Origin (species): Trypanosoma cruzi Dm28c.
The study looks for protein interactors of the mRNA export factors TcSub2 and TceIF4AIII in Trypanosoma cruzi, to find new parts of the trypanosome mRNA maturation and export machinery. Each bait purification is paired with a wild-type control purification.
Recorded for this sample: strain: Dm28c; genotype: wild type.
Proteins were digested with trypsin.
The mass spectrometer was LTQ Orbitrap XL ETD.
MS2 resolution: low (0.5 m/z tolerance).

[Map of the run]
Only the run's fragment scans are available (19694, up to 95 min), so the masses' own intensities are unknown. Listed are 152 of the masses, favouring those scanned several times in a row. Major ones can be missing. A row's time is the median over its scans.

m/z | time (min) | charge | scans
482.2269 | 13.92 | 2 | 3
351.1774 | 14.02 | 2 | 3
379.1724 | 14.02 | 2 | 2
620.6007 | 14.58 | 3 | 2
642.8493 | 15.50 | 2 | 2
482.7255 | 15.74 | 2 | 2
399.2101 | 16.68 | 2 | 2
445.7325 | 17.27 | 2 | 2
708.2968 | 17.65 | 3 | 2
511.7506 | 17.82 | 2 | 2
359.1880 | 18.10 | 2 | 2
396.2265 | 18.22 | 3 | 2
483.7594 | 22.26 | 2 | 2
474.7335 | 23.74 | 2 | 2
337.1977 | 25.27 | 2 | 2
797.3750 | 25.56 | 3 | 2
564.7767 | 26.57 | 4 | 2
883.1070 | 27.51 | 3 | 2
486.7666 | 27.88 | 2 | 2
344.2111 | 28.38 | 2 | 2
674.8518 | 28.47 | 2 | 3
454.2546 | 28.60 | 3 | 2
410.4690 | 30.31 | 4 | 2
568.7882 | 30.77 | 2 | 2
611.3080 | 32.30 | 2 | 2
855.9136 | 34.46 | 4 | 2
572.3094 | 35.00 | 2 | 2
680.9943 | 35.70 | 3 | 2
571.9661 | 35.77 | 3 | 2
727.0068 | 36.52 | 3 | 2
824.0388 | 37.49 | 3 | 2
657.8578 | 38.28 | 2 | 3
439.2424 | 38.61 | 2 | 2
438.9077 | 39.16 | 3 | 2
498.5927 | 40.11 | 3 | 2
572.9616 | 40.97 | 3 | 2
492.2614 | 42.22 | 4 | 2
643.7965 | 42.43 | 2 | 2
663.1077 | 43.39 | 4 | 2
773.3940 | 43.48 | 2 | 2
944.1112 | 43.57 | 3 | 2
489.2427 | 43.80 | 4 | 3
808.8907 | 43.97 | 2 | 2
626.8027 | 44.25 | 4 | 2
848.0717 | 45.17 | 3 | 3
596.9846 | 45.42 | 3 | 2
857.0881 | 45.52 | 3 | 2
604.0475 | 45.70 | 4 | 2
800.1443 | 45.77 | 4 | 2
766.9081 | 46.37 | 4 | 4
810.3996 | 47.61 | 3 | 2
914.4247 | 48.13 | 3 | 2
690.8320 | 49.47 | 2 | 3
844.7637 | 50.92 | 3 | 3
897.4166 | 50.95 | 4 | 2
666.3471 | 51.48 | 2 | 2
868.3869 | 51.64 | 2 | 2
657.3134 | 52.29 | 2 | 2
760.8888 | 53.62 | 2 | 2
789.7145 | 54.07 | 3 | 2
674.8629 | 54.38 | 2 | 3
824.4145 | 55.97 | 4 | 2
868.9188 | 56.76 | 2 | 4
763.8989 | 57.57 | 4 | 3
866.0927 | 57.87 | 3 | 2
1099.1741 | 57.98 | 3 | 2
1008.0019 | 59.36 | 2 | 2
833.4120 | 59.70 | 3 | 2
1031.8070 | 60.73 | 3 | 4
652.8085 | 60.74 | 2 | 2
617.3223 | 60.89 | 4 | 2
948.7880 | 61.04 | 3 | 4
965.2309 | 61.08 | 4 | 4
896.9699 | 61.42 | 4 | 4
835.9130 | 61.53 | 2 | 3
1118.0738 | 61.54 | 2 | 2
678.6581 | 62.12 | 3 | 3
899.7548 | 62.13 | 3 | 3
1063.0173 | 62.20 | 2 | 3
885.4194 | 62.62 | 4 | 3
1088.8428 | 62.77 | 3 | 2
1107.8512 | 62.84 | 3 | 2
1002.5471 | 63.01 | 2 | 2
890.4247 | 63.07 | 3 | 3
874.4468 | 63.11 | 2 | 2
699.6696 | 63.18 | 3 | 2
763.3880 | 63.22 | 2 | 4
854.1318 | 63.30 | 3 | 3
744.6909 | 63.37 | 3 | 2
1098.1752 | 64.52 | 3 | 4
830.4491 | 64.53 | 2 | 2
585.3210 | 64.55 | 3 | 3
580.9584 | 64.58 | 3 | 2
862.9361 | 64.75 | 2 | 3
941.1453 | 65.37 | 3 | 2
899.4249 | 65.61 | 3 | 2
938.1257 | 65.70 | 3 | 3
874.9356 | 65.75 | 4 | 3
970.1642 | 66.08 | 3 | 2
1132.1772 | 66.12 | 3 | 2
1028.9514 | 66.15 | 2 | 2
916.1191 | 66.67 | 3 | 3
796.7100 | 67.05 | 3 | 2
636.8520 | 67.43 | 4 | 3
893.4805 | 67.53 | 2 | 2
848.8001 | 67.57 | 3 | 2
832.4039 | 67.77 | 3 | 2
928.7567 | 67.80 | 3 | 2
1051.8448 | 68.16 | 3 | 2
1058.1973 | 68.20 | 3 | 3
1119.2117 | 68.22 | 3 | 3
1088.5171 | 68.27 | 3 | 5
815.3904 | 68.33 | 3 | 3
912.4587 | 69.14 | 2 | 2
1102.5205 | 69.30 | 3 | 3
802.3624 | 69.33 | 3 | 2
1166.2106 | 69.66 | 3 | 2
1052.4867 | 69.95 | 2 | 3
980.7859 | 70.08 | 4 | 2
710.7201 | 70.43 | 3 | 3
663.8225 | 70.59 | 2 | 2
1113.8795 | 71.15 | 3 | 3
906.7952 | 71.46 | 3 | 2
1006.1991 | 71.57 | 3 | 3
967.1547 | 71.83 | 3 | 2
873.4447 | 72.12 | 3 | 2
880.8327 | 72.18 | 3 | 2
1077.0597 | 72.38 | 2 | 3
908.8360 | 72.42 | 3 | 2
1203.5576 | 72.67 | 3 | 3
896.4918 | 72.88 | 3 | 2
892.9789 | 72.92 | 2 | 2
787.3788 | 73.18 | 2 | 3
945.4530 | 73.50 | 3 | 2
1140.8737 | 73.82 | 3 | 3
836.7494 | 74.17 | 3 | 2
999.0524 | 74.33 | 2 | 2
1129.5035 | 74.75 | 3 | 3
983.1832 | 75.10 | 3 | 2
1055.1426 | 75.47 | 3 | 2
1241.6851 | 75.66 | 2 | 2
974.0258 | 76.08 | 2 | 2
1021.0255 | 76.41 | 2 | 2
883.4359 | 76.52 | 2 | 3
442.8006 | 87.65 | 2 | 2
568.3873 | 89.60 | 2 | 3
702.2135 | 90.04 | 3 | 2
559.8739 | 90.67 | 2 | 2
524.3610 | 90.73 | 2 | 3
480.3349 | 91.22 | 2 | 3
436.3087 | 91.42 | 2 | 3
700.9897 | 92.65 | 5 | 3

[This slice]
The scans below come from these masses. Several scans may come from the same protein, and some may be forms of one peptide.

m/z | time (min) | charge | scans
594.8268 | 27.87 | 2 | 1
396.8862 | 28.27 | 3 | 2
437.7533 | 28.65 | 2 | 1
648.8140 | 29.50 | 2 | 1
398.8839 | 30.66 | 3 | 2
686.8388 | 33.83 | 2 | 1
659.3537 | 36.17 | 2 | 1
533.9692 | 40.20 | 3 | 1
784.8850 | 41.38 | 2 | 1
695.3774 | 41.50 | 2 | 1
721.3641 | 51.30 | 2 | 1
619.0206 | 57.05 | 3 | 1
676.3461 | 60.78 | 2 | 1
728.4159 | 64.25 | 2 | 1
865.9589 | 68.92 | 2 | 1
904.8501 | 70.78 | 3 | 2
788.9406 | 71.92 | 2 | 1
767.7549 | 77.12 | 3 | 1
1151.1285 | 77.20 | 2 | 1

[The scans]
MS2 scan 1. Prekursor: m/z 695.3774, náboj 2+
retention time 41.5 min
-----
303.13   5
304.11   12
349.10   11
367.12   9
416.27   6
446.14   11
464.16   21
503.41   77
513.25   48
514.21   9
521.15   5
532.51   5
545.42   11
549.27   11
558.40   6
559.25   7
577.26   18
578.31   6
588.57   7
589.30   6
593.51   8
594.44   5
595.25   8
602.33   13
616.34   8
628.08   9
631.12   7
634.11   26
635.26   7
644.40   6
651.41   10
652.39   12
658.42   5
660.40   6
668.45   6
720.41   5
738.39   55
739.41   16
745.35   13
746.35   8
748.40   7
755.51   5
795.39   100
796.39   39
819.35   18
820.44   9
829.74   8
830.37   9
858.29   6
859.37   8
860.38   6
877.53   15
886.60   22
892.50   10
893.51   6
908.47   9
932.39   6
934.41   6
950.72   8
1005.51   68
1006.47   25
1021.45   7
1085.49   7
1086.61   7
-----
Peak identities: 303.13 [y(2)], 416.27 [y(3)], 513.25 [y(4)], 738.39 [y(6)], 795.39 [y(7)], 908.47 [y(8)], 1005.51 [y(9)], 503.41 [y(9)++], 602.33 [y(11)++], 595.25 [b(6)], 652.39 [b(7)], 877.53 [b(9)], 720.41 [y(6)-H2O], 367.12 [b(4)-H2O], 464.16 [b(5)-H2O], 577.26 [b(6)-H2O], 859.37 [b(9)-H2O], 514.21 [y(4) 13C], 578.31 [b(6)-H2O 13C], 739.41 [y(6) 13C], 796.39 [y(7) 13C], 1006.47 [y(9) 13C]
Interpretation: EGPTPLGPQPIQR, 99%
From: Hook complex protein, conserved (TCDM_03461, V5B3J6)

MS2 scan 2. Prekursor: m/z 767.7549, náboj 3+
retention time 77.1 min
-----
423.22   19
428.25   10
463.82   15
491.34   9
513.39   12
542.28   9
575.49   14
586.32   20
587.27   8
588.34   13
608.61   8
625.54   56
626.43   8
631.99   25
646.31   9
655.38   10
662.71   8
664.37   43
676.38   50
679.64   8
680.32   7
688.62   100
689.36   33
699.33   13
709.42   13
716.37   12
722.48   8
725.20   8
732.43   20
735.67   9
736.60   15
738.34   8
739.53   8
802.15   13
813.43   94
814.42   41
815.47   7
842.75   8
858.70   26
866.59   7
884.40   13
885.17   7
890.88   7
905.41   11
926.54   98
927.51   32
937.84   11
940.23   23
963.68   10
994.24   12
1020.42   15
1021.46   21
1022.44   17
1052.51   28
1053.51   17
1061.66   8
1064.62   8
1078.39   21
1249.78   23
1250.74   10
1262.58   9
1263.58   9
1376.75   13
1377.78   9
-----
Peak identities: 423.22 [y(3)], 586.32 [y(4)], 699.33 [y(5)], 813.43 [y(7)], 926.54 [y(8)], 463.82 [y(8)++], 1249.78 [y(11)], 625.54 [y(11)++], 709.42 [y(13)++], 937.84 [y(17)++], 994.24 [y(18)++], 428.25 [b(4)], 542.28 [b(5)], 655.38 [b(6)], 884.40 [b(8)], 1052.51 [b(10)], 575.49 [b(11)++], 1262.58 [b(12)], 631.99 [b(12)++], 688.62 [b(13)++], 802.15 [b(16)++], 858.70 [b(17)++], 940.23 [b(18)++], 1078.39 [b(20)++], 587.27 [y(4) 13C], 814.42 [y(7) 13C], 927.51 [y(8) 13C], 1053.51 [b(10) 13C], 1250.74 [y(11) 13C]
Interpretation: NEAINLDNPAPLLLGGIYYLK, 99%
From: Hook complex protein, conserved (TCDM_03461, V5B3J6)

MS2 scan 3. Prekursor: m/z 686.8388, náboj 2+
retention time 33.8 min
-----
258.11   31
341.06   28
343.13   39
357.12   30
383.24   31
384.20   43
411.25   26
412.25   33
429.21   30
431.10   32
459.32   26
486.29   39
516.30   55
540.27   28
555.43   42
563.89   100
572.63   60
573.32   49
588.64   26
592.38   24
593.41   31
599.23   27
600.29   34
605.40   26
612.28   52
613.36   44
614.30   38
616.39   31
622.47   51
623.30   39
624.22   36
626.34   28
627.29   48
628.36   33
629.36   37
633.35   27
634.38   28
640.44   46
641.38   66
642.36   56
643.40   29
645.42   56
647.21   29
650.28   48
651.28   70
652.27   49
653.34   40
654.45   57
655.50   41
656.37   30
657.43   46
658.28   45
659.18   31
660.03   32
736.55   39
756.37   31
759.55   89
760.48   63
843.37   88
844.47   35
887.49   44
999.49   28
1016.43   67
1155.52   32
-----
Peak identities: 459.32 [y(4)], 516.30 [y(5)], 645.42 [y(6)], 759.55 [y(7)], 887.49 [y(8)], 1016.43 [y(9)], 629.36 [y(11)++], 357.12 [b(3)], 486.29 [b(4)], 1155.52 [b(10)], 999.49 [y(9)-NH3 or a(9)]
Interpretation: DLQEQNEGLQAK, 99%
From: Nucleoporin (TCDM_02035, V5BSV5)

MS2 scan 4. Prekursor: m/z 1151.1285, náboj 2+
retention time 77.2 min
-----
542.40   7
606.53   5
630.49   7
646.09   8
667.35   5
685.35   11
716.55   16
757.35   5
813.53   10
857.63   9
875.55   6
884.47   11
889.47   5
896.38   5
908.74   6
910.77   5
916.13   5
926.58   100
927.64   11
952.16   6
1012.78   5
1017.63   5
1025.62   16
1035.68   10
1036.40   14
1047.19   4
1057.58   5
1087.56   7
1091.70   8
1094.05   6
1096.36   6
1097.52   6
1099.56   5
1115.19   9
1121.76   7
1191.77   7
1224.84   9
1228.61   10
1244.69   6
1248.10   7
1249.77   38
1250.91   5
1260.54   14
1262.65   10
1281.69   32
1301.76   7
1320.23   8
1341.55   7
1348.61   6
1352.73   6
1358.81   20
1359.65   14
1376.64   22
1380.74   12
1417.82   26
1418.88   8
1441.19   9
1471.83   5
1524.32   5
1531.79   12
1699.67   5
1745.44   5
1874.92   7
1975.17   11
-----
The same neutral mass as scan 2, in a different charge state and at about the same time. Shared peaks include that scan's b(5), b(8), b(12), y(7), y(8) and y(11).
Peak identities: 813.53 [y(7)], 926.58 [y(8)], 1249.77 [y(11)], 1417.82 [y(13)], 1531.79 [y(14)], 1094.05 [y(20)++], 542.40 [b(5)], 884.47 [b(8)], 1262.65 [b(12)], 1244.69 [b(12)-H2O], 1358.81 [b(13)-NH3], 1471.83 [b(14)-NH3], 927.64 [y(8) 13C], 1250.91 [y(11) 13C], 1359.65 [b(13)-NH3 13C], 1418.88 [y(13) 13C]
Interpretation: NEAINLDNPAPLLLGGIYYLK, 90%
From: Hook complex protein, conserved (TCDM_03461, V5B3J6)

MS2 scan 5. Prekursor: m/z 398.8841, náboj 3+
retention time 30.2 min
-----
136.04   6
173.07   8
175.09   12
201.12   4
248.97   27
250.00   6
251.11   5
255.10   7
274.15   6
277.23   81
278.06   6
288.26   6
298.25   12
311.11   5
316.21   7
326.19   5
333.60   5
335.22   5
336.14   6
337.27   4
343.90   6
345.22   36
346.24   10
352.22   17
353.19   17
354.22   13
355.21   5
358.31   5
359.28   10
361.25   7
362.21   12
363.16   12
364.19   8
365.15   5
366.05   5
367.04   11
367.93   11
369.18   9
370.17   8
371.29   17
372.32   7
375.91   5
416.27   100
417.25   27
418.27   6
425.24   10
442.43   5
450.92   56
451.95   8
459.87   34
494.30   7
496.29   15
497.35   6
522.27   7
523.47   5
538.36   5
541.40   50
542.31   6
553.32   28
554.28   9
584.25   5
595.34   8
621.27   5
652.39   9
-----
Peak identities: 175.09 [y(1)], 288.26 [y(2)], 425.24 [y(3)], 538.36 [y(4)], 652.39 [y(5)], 459.87 [y(7)++], 541.40 [y(8)++], 277.23 [b(2)], 450.92 [y(7)-H2O++], 136.04 [immonium Y]
Interpretation: LYEHNIHIR, 95%
From: Band 7 domain-containing protein (TCDM_10826, V5D2B9)

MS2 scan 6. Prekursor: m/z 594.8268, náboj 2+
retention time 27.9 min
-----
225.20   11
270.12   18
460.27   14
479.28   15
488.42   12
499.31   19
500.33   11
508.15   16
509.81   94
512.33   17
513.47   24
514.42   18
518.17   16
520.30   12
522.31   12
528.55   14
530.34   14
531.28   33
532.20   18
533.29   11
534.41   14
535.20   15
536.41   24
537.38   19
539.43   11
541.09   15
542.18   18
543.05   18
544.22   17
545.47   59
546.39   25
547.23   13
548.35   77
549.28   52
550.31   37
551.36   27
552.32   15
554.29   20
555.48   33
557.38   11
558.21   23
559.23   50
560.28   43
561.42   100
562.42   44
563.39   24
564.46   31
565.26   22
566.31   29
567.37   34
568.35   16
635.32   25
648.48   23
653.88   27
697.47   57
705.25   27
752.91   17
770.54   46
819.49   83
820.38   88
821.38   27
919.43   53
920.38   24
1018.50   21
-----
Peak identities: 705.25 [y(6)], 820.38 [y(7)], 919.43 [y(8)], 460.27 [y(8)++], 1018.50 [y(9)], 509.81 [y(9)++], 545.47 [y(10)++], 270.12 [b(3)], 821.38 [y(7) 13C], 920.38 [y(8) 13C]
Interpretation: VAVVDEAETKK, 99%
From: Band 7 domain-containing protein (TCDM_10826, V5D2B9)

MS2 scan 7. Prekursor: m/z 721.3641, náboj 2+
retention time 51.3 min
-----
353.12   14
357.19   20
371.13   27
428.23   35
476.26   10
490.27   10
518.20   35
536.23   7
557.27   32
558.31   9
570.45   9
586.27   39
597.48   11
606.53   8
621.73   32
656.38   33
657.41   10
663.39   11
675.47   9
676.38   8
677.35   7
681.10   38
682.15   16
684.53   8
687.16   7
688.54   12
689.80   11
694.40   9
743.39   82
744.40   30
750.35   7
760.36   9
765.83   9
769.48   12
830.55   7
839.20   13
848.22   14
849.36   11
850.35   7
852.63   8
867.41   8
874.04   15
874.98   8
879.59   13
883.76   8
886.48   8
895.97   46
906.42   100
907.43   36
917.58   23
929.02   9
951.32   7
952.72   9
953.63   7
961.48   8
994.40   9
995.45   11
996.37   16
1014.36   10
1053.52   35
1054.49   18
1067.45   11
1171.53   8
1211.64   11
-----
Peak identities: 357.19 [y(3)], 428.23 [y(4)], 557.27 [y(5)], 656.38 [y(6)], 743.39 [y(7)], 906.42 [y(8)], 1053.52 [y(9)], 1211.64 [y(11)], 606.53 [y(11)++], 536.23 [b(5)], 1014.36 [b(9)], 371.13 [b(4)-H2O], 518.20 [b(5)-H2O], 867.41 [b(8)-H2O], 996.37 [b(9)-H2O], 1067.45 [b(10)-H2O], 558.31 [y(5) 13C], 657.41 [y(6) 13C], 744.40 [y(7) 13C], 907.43 [y(8) 13C], 1054.49 [y(9) 13C]
Interpretation: ETSAFYSVEAPLK, 99%
From: Band 7 domain-containing protein (TCDM_10826, V5D2B9)

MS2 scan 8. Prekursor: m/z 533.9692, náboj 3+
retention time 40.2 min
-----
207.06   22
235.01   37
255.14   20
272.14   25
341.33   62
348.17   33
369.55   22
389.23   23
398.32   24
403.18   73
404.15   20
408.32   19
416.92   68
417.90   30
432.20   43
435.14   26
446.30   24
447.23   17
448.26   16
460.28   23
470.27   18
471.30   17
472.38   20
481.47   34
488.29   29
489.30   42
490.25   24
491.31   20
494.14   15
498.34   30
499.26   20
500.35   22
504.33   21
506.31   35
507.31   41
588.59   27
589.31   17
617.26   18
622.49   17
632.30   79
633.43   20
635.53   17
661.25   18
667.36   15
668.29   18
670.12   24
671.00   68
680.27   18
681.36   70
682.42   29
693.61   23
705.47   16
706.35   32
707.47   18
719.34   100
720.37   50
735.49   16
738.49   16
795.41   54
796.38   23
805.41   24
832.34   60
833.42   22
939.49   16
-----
Peak identities: 681.36 [y(7)], 341.33 [y(7)++], 738.49 [y(8)], 369.55 [y(8)++], 795.41 [y(9)], 622.49 [y(13)++], 671.00 [y(14)++], 272.14 [b(5)++], 706.35 [b(6)], 805.41 [b(7)], 403.18 [b(7)++], 432.20 [b(8)++], 460.28 [b(9)++], 398.32 [y(9)++ or y(4)-H2O], 682.42 [y(7) 13C], 707.47 [b(6) 13C], 796.38 [y(9) 13C]
Interpretation: MKPVSYVGGPAPVVAK, 90%
From: Hook complex protein, conserved (TCDM_03461, V5B3J6)

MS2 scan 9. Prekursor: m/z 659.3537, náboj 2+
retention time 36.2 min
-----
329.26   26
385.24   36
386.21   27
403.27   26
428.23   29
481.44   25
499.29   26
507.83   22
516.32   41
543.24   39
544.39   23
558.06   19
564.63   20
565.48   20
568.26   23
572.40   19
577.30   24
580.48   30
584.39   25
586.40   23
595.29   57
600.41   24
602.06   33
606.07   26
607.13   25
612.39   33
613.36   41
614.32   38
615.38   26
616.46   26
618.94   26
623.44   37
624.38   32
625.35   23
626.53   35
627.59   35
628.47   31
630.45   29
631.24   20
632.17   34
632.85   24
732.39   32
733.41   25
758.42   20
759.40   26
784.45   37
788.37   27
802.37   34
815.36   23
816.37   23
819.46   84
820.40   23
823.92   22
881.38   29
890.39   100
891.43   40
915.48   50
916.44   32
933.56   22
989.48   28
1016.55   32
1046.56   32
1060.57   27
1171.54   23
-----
Peak identities: 403.27 [y(3)], 516.32 [y(4)], 732.39 [y(6)], 819.46 [y(7)], 890.39 [y(8)], 989.48 [y(9)], 1060.57 [y(10)], 580.48 [y(11)++], 329.26 [b(4)], 428.23 [b(5)], 499.29 [b(6)], 586.40 [b(7)], 802.37 [b(9)], 915.48 [b(10)], 1171.54 [b(12)], 385.24 [y(3)-H2O], 568.26 [b(7)-H2O], 820.40 [y(7) 13C], 891.43 [y(8) 13C], 916.44 [b(10) 13C]
Interpretation: SAVAVASSEIQQK, 99%
From: Nucleoporin (TCDM_02035, V5BSV5)

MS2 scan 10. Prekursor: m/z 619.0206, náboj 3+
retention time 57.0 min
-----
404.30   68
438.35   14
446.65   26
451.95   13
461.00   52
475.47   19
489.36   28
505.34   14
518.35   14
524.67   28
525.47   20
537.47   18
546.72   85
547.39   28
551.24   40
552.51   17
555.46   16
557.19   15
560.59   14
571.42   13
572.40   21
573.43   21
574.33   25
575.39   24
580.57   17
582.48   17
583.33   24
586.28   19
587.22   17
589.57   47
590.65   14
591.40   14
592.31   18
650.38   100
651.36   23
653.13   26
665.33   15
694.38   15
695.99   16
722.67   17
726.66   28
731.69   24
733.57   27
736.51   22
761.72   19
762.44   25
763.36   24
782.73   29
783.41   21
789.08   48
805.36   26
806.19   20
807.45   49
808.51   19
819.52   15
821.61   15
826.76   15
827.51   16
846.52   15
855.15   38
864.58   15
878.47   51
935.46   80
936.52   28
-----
Peak identities: 404.30 [y(4)], 551.24 [y(5)], 650.38 [y(6)], 878.47 [y(8)], 935.46 [y(9)], 560.59 [y(11)++], 665.33 [b(6)], 807.45 [b(8)], 461.00 [b(9)++], 489.36 [b(10)++], 546.72 [b(11)++], 653.13 [b(13)++], 726.66 [b(14)++], 855.15 [b(17)++], 736.51 [y(15)++ or b(7)], 651.36 [y(6) 13C], 808.51 [b(8) 13C], 936.52 [y(9) 13C]
Interpretation: LNRLPAAALGDIVM[Oxidation]ASVK, 99%
From: Putative 60S ribosomal protein L23 (C4B63_2g696, A0A2V2W1J5)

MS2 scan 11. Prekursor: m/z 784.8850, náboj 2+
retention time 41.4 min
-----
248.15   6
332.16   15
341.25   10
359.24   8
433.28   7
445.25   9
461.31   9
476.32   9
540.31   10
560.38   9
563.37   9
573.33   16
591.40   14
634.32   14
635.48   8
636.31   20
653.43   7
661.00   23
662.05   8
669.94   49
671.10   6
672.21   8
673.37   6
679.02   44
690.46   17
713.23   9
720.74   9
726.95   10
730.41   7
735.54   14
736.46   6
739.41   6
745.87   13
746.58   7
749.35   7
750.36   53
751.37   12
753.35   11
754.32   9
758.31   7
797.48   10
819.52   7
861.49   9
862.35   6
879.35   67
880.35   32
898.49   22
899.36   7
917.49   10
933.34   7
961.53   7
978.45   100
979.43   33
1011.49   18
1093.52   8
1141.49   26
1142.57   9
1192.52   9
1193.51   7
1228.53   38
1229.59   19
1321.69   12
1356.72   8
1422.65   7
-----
Peak identities: 248.15 [y(2)], 476.32 [y(4)], 636.31 [y(5)], 750.36 [y(6)], 879.35 [y(7)], 978.45 [y(8)], 1141.49 [y(9)], 1228.53 [y(10)], 1356.72 [y(11)], 679.02 [y(11)++], 735.54 [y(12)++], 341.25 [b(3)], 591.40 [b(5)], 690.46 [b(6)], 819.52 [b(7)], 933.34 [b(8)], 1093.52 [b(9)], 1192.52 [b(10)], 1321.69 [b(11)], 1422.65 [b(12)], 359.24 [y(3)-H2O], 961.53 [y(8)-NH3], 669.94 [y(11)-H2O++], 573.33 [b(5)-H2O], 563.37 [a(5)], 751.37 [y(6) 13C], 880.35 [y(7) 13C], 979.43 [y(8) 13C], 1142.57 [y(9) 13C], 1193.51 [b(10) 13C], 1229.59 [y(10) 13C]
Interpretation: VIQSYVENC[Carbamidomethyl]VETK, 99%
From: Band 7 domain-containing protein (TCDM_10826, V5D2B9)

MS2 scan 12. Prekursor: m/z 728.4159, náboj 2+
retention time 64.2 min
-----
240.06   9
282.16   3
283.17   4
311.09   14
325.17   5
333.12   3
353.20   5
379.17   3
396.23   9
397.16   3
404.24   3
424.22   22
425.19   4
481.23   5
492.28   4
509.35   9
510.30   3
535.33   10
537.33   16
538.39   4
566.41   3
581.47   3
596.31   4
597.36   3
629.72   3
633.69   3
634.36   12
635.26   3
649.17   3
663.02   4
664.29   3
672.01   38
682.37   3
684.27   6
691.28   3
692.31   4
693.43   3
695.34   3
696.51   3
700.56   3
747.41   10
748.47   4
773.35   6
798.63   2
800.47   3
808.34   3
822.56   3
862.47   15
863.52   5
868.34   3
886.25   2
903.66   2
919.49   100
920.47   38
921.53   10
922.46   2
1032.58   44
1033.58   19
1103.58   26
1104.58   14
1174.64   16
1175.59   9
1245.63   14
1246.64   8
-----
Peak identities: 333.12 [y(3)], 404.24 [y(4)], 535.33 [y(5)], 634.36 [y(6)], 747.41 [y(7)], 862.47 [y(8)], 919.49 [y(9)], 1032.58 [y(10)], 1103.58 [y(11)], 1174.64 [y(12)], 1245.63 [y(13)], 672.01 [y(14)++], 282.16 [b(3)], 353.20 [b(4)], 424.22 [b(5)], 537.33 [b(6)], 822.56 [b(9)], 921.53 [b(10)], 691.28 [b(8)-H2O], 903.66 [b(10)-H2O], 325.17 [a(4)], 396.23 [a(5)], 509.35 [a(6)], 425.19 [b(5) 13C], 538.39 [b(6) 13C], 635.26 [y(6) 13C], 748.47 [y(7) 13C], 863.52 [y(8) 13C], 920.47 [y(9) 13C], 922.46 [b(10) 13C], 1033.58 [y(10) 13C], 1104.58 [y(11) 13C], 1175.59 [y(12) 13C], 1246.64 [y(13) 13C]
Interpretation: LPAAALGDIVMASVK, 99%
From: Putative 60S ribosomal protein L23 (C4B63_2g696, A0A2V2W1J5)

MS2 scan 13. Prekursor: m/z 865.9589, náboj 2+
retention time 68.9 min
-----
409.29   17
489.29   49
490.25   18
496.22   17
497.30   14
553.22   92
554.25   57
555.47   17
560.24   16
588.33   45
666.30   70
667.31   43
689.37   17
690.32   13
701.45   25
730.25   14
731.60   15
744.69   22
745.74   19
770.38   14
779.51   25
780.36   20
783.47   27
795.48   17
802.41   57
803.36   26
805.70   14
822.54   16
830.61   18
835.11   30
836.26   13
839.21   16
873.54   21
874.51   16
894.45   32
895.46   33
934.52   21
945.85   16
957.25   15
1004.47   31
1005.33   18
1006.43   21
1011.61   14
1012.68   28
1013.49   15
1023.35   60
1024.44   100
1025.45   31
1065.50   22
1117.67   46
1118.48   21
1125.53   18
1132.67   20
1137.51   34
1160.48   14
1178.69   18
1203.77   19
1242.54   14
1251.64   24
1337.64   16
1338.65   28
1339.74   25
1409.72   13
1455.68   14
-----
Peak identities: 489.29 [y(4)], 588.33 [y(5)], 701.45 [y(6)], 802.41 [y(7)], 873.54 [y(8)], 1004.47 [y(9)], 1132.67 [y(10)], 1203.77 [y(11)], 830.61 [y(15)++], 1242.54 [b(12)], 1455.68 [b(14)], 1125.53 [b(11)-H2O], 1338.65 [b(13)-H2O], 490.25 [y(4) 13C], 803.36 [y(7) 13C], 1005.33 [y(9) 13C], 1339.74 [b(13)-H2O 13C]
Interpretation: ALDDLAQMATLVNVTR, 99%
From: Nucleoporin (TCDM_02035, V5BSV5)

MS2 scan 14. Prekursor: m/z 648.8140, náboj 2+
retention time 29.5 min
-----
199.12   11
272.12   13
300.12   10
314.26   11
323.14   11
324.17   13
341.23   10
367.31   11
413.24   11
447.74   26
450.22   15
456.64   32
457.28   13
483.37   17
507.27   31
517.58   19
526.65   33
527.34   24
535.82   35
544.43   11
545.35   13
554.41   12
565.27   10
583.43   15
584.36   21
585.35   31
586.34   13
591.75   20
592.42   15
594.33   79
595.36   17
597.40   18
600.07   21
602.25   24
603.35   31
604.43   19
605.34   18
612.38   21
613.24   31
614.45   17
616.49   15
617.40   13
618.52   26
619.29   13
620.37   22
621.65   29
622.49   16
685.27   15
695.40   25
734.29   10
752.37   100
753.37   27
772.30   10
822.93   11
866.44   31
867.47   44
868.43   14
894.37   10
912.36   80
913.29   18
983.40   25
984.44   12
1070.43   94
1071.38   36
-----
Peak identities: 450.22 [y(4)], 507.27 [y(5)], 594.33 [y(6)], 695.40 [y(7)], 752.37 [y(8)], 912.36 [y(9)], 456.64 [y(9)++], 983.40 [y(10)], 1070.43 [y(11)], 535.82 [y(11)++], 592.42 [y(12)++], 314.26 [b(3)], 545.35 [b(5)], 602.25 [b(6)], 894.37 [y(9)-H2O], 367.31 [b(4)-H2O], 527.34 [b(5)-H2O], 584.36 [b(6)-H2O], 685.27 [b(7)-H2O], 772.30 [b(8)-H2O], 199.12 [a(2)], 595.36 [y(6) 13C], 753.37 [y(8) 13C], 913.29 [y(9) 13C], 984.44 [y(10) 13C], 1071.38 [y(11) 13C]
Interpretation: LLSAC[Carbamidomethyl]GTSGSSTR, 99%
From: Hook complex protein, conserved (TCDM_03461, V5B3J6)

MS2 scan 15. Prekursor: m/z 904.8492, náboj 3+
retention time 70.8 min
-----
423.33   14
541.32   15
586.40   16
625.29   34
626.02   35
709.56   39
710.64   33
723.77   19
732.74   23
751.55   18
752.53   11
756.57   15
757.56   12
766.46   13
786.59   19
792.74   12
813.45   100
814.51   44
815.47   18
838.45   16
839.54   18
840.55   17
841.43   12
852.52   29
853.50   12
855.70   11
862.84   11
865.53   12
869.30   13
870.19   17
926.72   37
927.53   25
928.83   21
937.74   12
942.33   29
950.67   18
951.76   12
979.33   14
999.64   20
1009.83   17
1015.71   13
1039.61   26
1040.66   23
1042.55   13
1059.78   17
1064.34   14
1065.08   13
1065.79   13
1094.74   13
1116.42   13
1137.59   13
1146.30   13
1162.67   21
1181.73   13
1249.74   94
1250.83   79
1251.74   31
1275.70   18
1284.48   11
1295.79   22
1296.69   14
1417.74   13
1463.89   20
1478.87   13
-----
Relative to scan 2, the neutral mass is about 411.28 Da heavier. Recurring here: that scan's y(3), y(4), y(7), y(8), y(11), y(11)++, y(13)++ and y(17)++. Shifted by that mass, divided by the ion's charge: that scan's b(4) to 839.54 (b(8) here), b(8) to 1295.79 (b(12) here), b(10) to 1463.89 (b(14) here), b(17)++ to 1064.34 (b(21)++ here).
Peak identities: 423.33 [y(3)], 586.40 [y(4)], 756.57 [y(6)], 813.45 [y(7)], 926.72 [y(8)], 1039.61 [y(9)], 1249.74 [y(11)], 625.29 [y(11)++], 1417.74 [y(13)], 709.56 [y(13)++], 766.46 [y(14)++], 937.74 [y(17)++], 839.54 [b(8)], 1181.73 [b(11)], 1295.79 [b(12)], 1463.89 [b(14)], 732.74 [b(14)++], 950.67 [b(18)++], 979.33 [b(19)++], 1064.34 [b(21)++], 814.51 [y(7) 13C], 927.53 [y(8) 13C], 1250.83 [y(11) 13C], 1296.69 [b(12) 13C]
Interpretation: IAVKNEAINLDNPAPLLLGGIYYLK, 90%
From: Hook complex protein, conserved (TCDM_03461, V5B3J6)

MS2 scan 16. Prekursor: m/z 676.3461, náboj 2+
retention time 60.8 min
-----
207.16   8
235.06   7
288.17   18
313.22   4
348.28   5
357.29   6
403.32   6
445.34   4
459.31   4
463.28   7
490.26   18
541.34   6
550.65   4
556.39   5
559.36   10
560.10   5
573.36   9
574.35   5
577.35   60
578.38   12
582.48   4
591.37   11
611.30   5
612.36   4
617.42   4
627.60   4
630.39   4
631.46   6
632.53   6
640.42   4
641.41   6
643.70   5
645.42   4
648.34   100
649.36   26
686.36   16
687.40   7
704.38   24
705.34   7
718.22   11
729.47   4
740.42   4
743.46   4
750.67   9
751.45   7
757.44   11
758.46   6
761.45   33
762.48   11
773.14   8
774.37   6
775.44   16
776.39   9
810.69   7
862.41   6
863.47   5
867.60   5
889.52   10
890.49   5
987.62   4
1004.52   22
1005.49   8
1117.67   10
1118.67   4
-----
Peak identities: 288.17 [y(2)], 403.32 [y(3)], 490.26 [y(4)], 577.35 [y(5)], 648.34 [y(6)], 761.45 [y(7)], 889.52 [y(8)], 1004.52 [y(9)], 1117.67 [y(10)], 235.06 [b(2)], 348.28 [b(3)], 463.28 [b(4)], 591.37 [b(5)], 704.38 [b(6)], 775.44 [b(7)], 862.41 [b(8)], 630.39 [y(6)-H2O], 743.46 [y(7)-H2O], 573.36 [b(5)-H2O], 686.36 [b(6)-H2O], 757.44 [b(7)-H2O], 207.16 [a(2)], 559.36 [y(5)-H2O or y(10)++], 578.38 [y(5) 13C], 649.36 [y(6) 13C], 705.34 [b(6) 13C], 762.48 [y(7) 13C], 776.39 [b(7) 13C], 890.49 [y(8) 13C], 1005.49 [y(9) 13C], 1118.67 [y(10) 13C]
Interpretation: SFLDQIASSDLR, 99%
From: Hook complex protein, conserved (TCDM_03461, V5B3J6)

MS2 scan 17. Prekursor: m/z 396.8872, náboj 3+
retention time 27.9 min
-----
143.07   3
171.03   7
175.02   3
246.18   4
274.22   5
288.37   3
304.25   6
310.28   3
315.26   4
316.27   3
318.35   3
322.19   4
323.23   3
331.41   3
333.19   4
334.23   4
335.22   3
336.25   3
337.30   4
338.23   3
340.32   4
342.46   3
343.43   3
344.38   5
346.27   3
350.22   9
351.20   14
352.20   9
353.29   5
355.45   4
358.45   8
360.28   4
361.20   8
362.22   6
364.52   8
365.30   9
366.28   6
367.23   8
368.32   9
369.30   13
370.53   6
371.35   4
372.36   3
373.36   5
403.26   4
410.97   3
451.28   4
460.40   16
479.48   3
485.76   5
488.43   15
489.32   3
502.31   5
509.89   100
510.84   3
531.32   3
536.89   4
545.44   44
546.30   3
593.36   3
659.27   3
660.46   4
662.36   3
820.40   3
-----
Same neutral mass as scan 6, in a different charge state and at about the same time. Recurring here: scan 6's y(7), y(8)++, y(9)++ and y(10)++.
Peak identities: 820.40 [y(7)], 460.40 [y(8)++], 509.89 [y(9)++], 545.44 [y(10)++], 171.03 [b(2)], 369.30 [b(4)], 351.20 [b(4)-H2O], 143.07 [a(2)]
Interpretation: VAVVDEAETKK, 99%
From: Band 7 domain-containing protein (TCDM_10826, V5D2B9)

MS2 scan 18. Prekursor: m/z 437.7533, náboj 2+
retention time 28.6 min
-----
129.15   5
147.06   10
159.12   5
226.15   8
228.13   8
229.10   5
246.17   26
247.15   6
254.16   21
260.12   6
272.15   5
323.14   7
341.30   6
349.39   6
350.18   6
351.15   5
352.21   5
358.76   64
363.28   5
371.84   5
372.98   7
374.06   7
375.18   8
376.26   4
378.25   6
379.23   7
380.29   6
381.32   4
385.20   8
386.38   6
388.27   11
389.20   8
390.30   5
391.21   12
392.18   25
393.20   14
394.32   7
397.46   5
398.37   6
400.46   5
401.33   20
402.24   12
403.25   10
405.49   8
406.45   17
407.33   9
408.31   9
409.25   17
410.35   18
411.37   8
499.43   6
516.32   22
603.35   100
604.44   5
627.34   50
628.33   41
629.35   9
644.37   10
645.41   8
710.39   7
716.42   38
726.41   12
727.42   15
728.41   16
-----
Peak identities: 147.06 [y(1)], 260.12 [y(2)], 388.27 [y(3)], 516.32 [y(4)], 603.35 [y(5)], 716.42 [y(6)], 358.76 [y(6)++], 409.25 [y(7)++], 159.12 [b(2)], 272.15 [b(3)], 728.41 [b(7)], 129.15 [y(1)-H2O], 254.16 [b(3)-H2O], 710.39 [b(7)-H2O], 604.44 [y(5) 13C]
Interpretation: GTISQQLK, 99%
From: Band 7 domain-containing protein (TCDM_10826, V5D2B9)

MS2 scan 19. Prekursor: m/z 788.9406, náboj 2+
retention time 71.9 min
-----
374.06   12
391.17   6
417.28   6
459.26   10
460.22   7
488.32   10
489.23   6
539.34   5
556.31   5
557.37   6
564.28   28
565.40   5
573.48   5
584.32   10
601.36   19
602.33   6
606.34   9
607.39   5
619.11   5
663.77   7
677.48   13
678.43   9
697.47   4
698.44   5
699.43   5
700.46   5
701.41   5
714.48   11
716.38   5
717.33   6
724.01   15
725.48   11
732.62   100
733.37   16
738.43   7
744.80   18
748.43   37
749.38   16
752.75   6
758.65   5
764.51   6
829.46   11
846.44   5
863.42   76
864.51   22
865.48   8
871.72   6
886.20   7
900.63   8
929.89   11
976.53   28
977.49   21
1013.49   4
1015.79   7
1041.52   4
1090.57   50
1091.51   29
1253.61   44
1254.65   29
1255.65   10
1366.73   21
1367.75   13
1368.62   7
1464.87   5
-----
Peak identities: 417.28 [y(3)], 564.28 [y(4)], 677.48 [y(5)], 748.43 [y(6)], 863.42 [y(7)], 976.53 [y(8)], 1090.57 [y(9)], 1253.61 [y(10)], 1366.73 [y(11)], 732.62 [y(12)++], 601.36 [b(5)], 714.48 [b(6)], 829.46 [b(7)], 1013.49 [b(9)], 846.44 [y(7)-NH3], 584.32 [b(5)-NH3], 697.47 [b(6)-NH3], 459.26 [a(4)], 573.48 [a(5)], 565.40 [y(4) 13C], 602.33 [b(5) 13C], 749.38 [y(6) 13C], 864.51 [y(7) 13C], 977.49 [y(8) 13C], 1091.51 [y(9) 13C], 1254.65 [y(10) 13C], 1367.75 [y(11) 13C]
Interpretation: IPLYNLDALFIER, 99%
From: Band 7 domain-containing protein (TCDM_10826, V5D2B9)

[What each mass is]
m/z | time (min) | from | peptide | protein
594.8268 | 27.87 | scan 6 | VAVVDEAETKK | Band 7 domain-containing protein (V5D2B9)
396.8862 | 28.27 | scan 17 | VAVVDEAETKK | Band 7 domain-containing protein (V5D2B9)
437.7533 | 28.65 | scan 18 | GTISQQLK | Band 7 domain-containing protein (V5D2B9)
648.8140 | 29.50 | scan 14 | LLSAC[Carbamidomethyl]GTSGSSTR | Hook complex protein, conserved (V5B3J6)
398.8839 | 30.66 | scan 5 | LYEHNIHIR | Band 7 domain-containing protein (V5D2B9)
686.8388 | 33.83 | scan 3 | DLQEQNEGLQAK | Nucleoporin (V5BSV5)
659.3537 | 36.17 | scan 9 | SAVAVASSEIQQK | Nucleoporin (V5BSV5)
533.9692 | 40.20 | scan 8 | MKPVSYVGGPAPVVAK | Hook complex protein, conserved (V5B3J6)
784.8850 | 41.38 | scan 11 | VIQSYVENC[Carbamidomethyl]VETK | Band 7 domain-containing protein (V5D2B9)
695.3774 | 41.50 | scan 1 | EGPTPLGPQPIQR | Hook complex protein, conserved (V5B3J6)
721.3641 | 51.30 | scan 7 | ETSAFYSVEAPLK | Band 7 domain-containing protein (V5D2B9)
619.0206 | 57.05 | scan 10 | LNRLPAAALGDIVM[Oxidation]ASVK | Putative 60S ribosomal protein L23 (A0A2V2W1J5)
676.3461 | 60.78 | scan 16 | SFLDQIASSDLR | Hook complex protein, conserved (V5B3J6)
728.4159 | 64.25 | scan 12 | LPAAALGDIVMASVK | Putative 60S ribosomal protein L23 (A0A2V2W1J5)
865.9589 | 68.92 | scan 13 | ALDDLAQMATLVNVTR | Nucleoporin (V5BSV5)
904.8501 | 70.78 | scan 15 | IAVKNEAINLDNPAPLLLGGIYYLK | Hook complex protein, conserved (V5B3J6)
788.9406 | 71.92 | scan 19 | IPLYNLDALFIER | Band 7 domain-containing protein (V5D2B9)
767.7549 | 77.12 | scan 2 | NEAINLDNPAPLLLGGIYYLK | Hook complex protein, conserved (V5B3J6)
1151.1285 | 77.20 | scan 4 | NEAINLDNPAPLLLGGIYYLK | Hook complex protein, conserved (V5B3J6)

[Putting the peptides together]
- Scans 1, 2, 4, 8, 14, 15 and 16: 6 peptides of Hook complex protein, conserved (TCDM_03461, V5B3J6). These scans cover residues 95-110, 274-298, 507-519, 569-580 and 642-654 of its 790 residues.
- Scans 3, 9 and 13: 3 peptides of Nucleoporin (TCDM_02035, V5BSV5). These scans cover residues 378-393, 451-463 and 931-942 of its 974 residues.
- Scans 5, 6, 7, 11, 17, 18 and 19: 6 peptides of Band 7 domain-containing protein (TCDM_10826, V5D2B9). These scans cover residues 49-57, 81-127 and 170-180 of its 280 residues.
- Scans 10 and 12: 2 peptides of Putative 60S ribosomal protein L23 (C4B63_2g696, A0A2V2W1J5). These scans cover residues 48-65 of its 139 residues.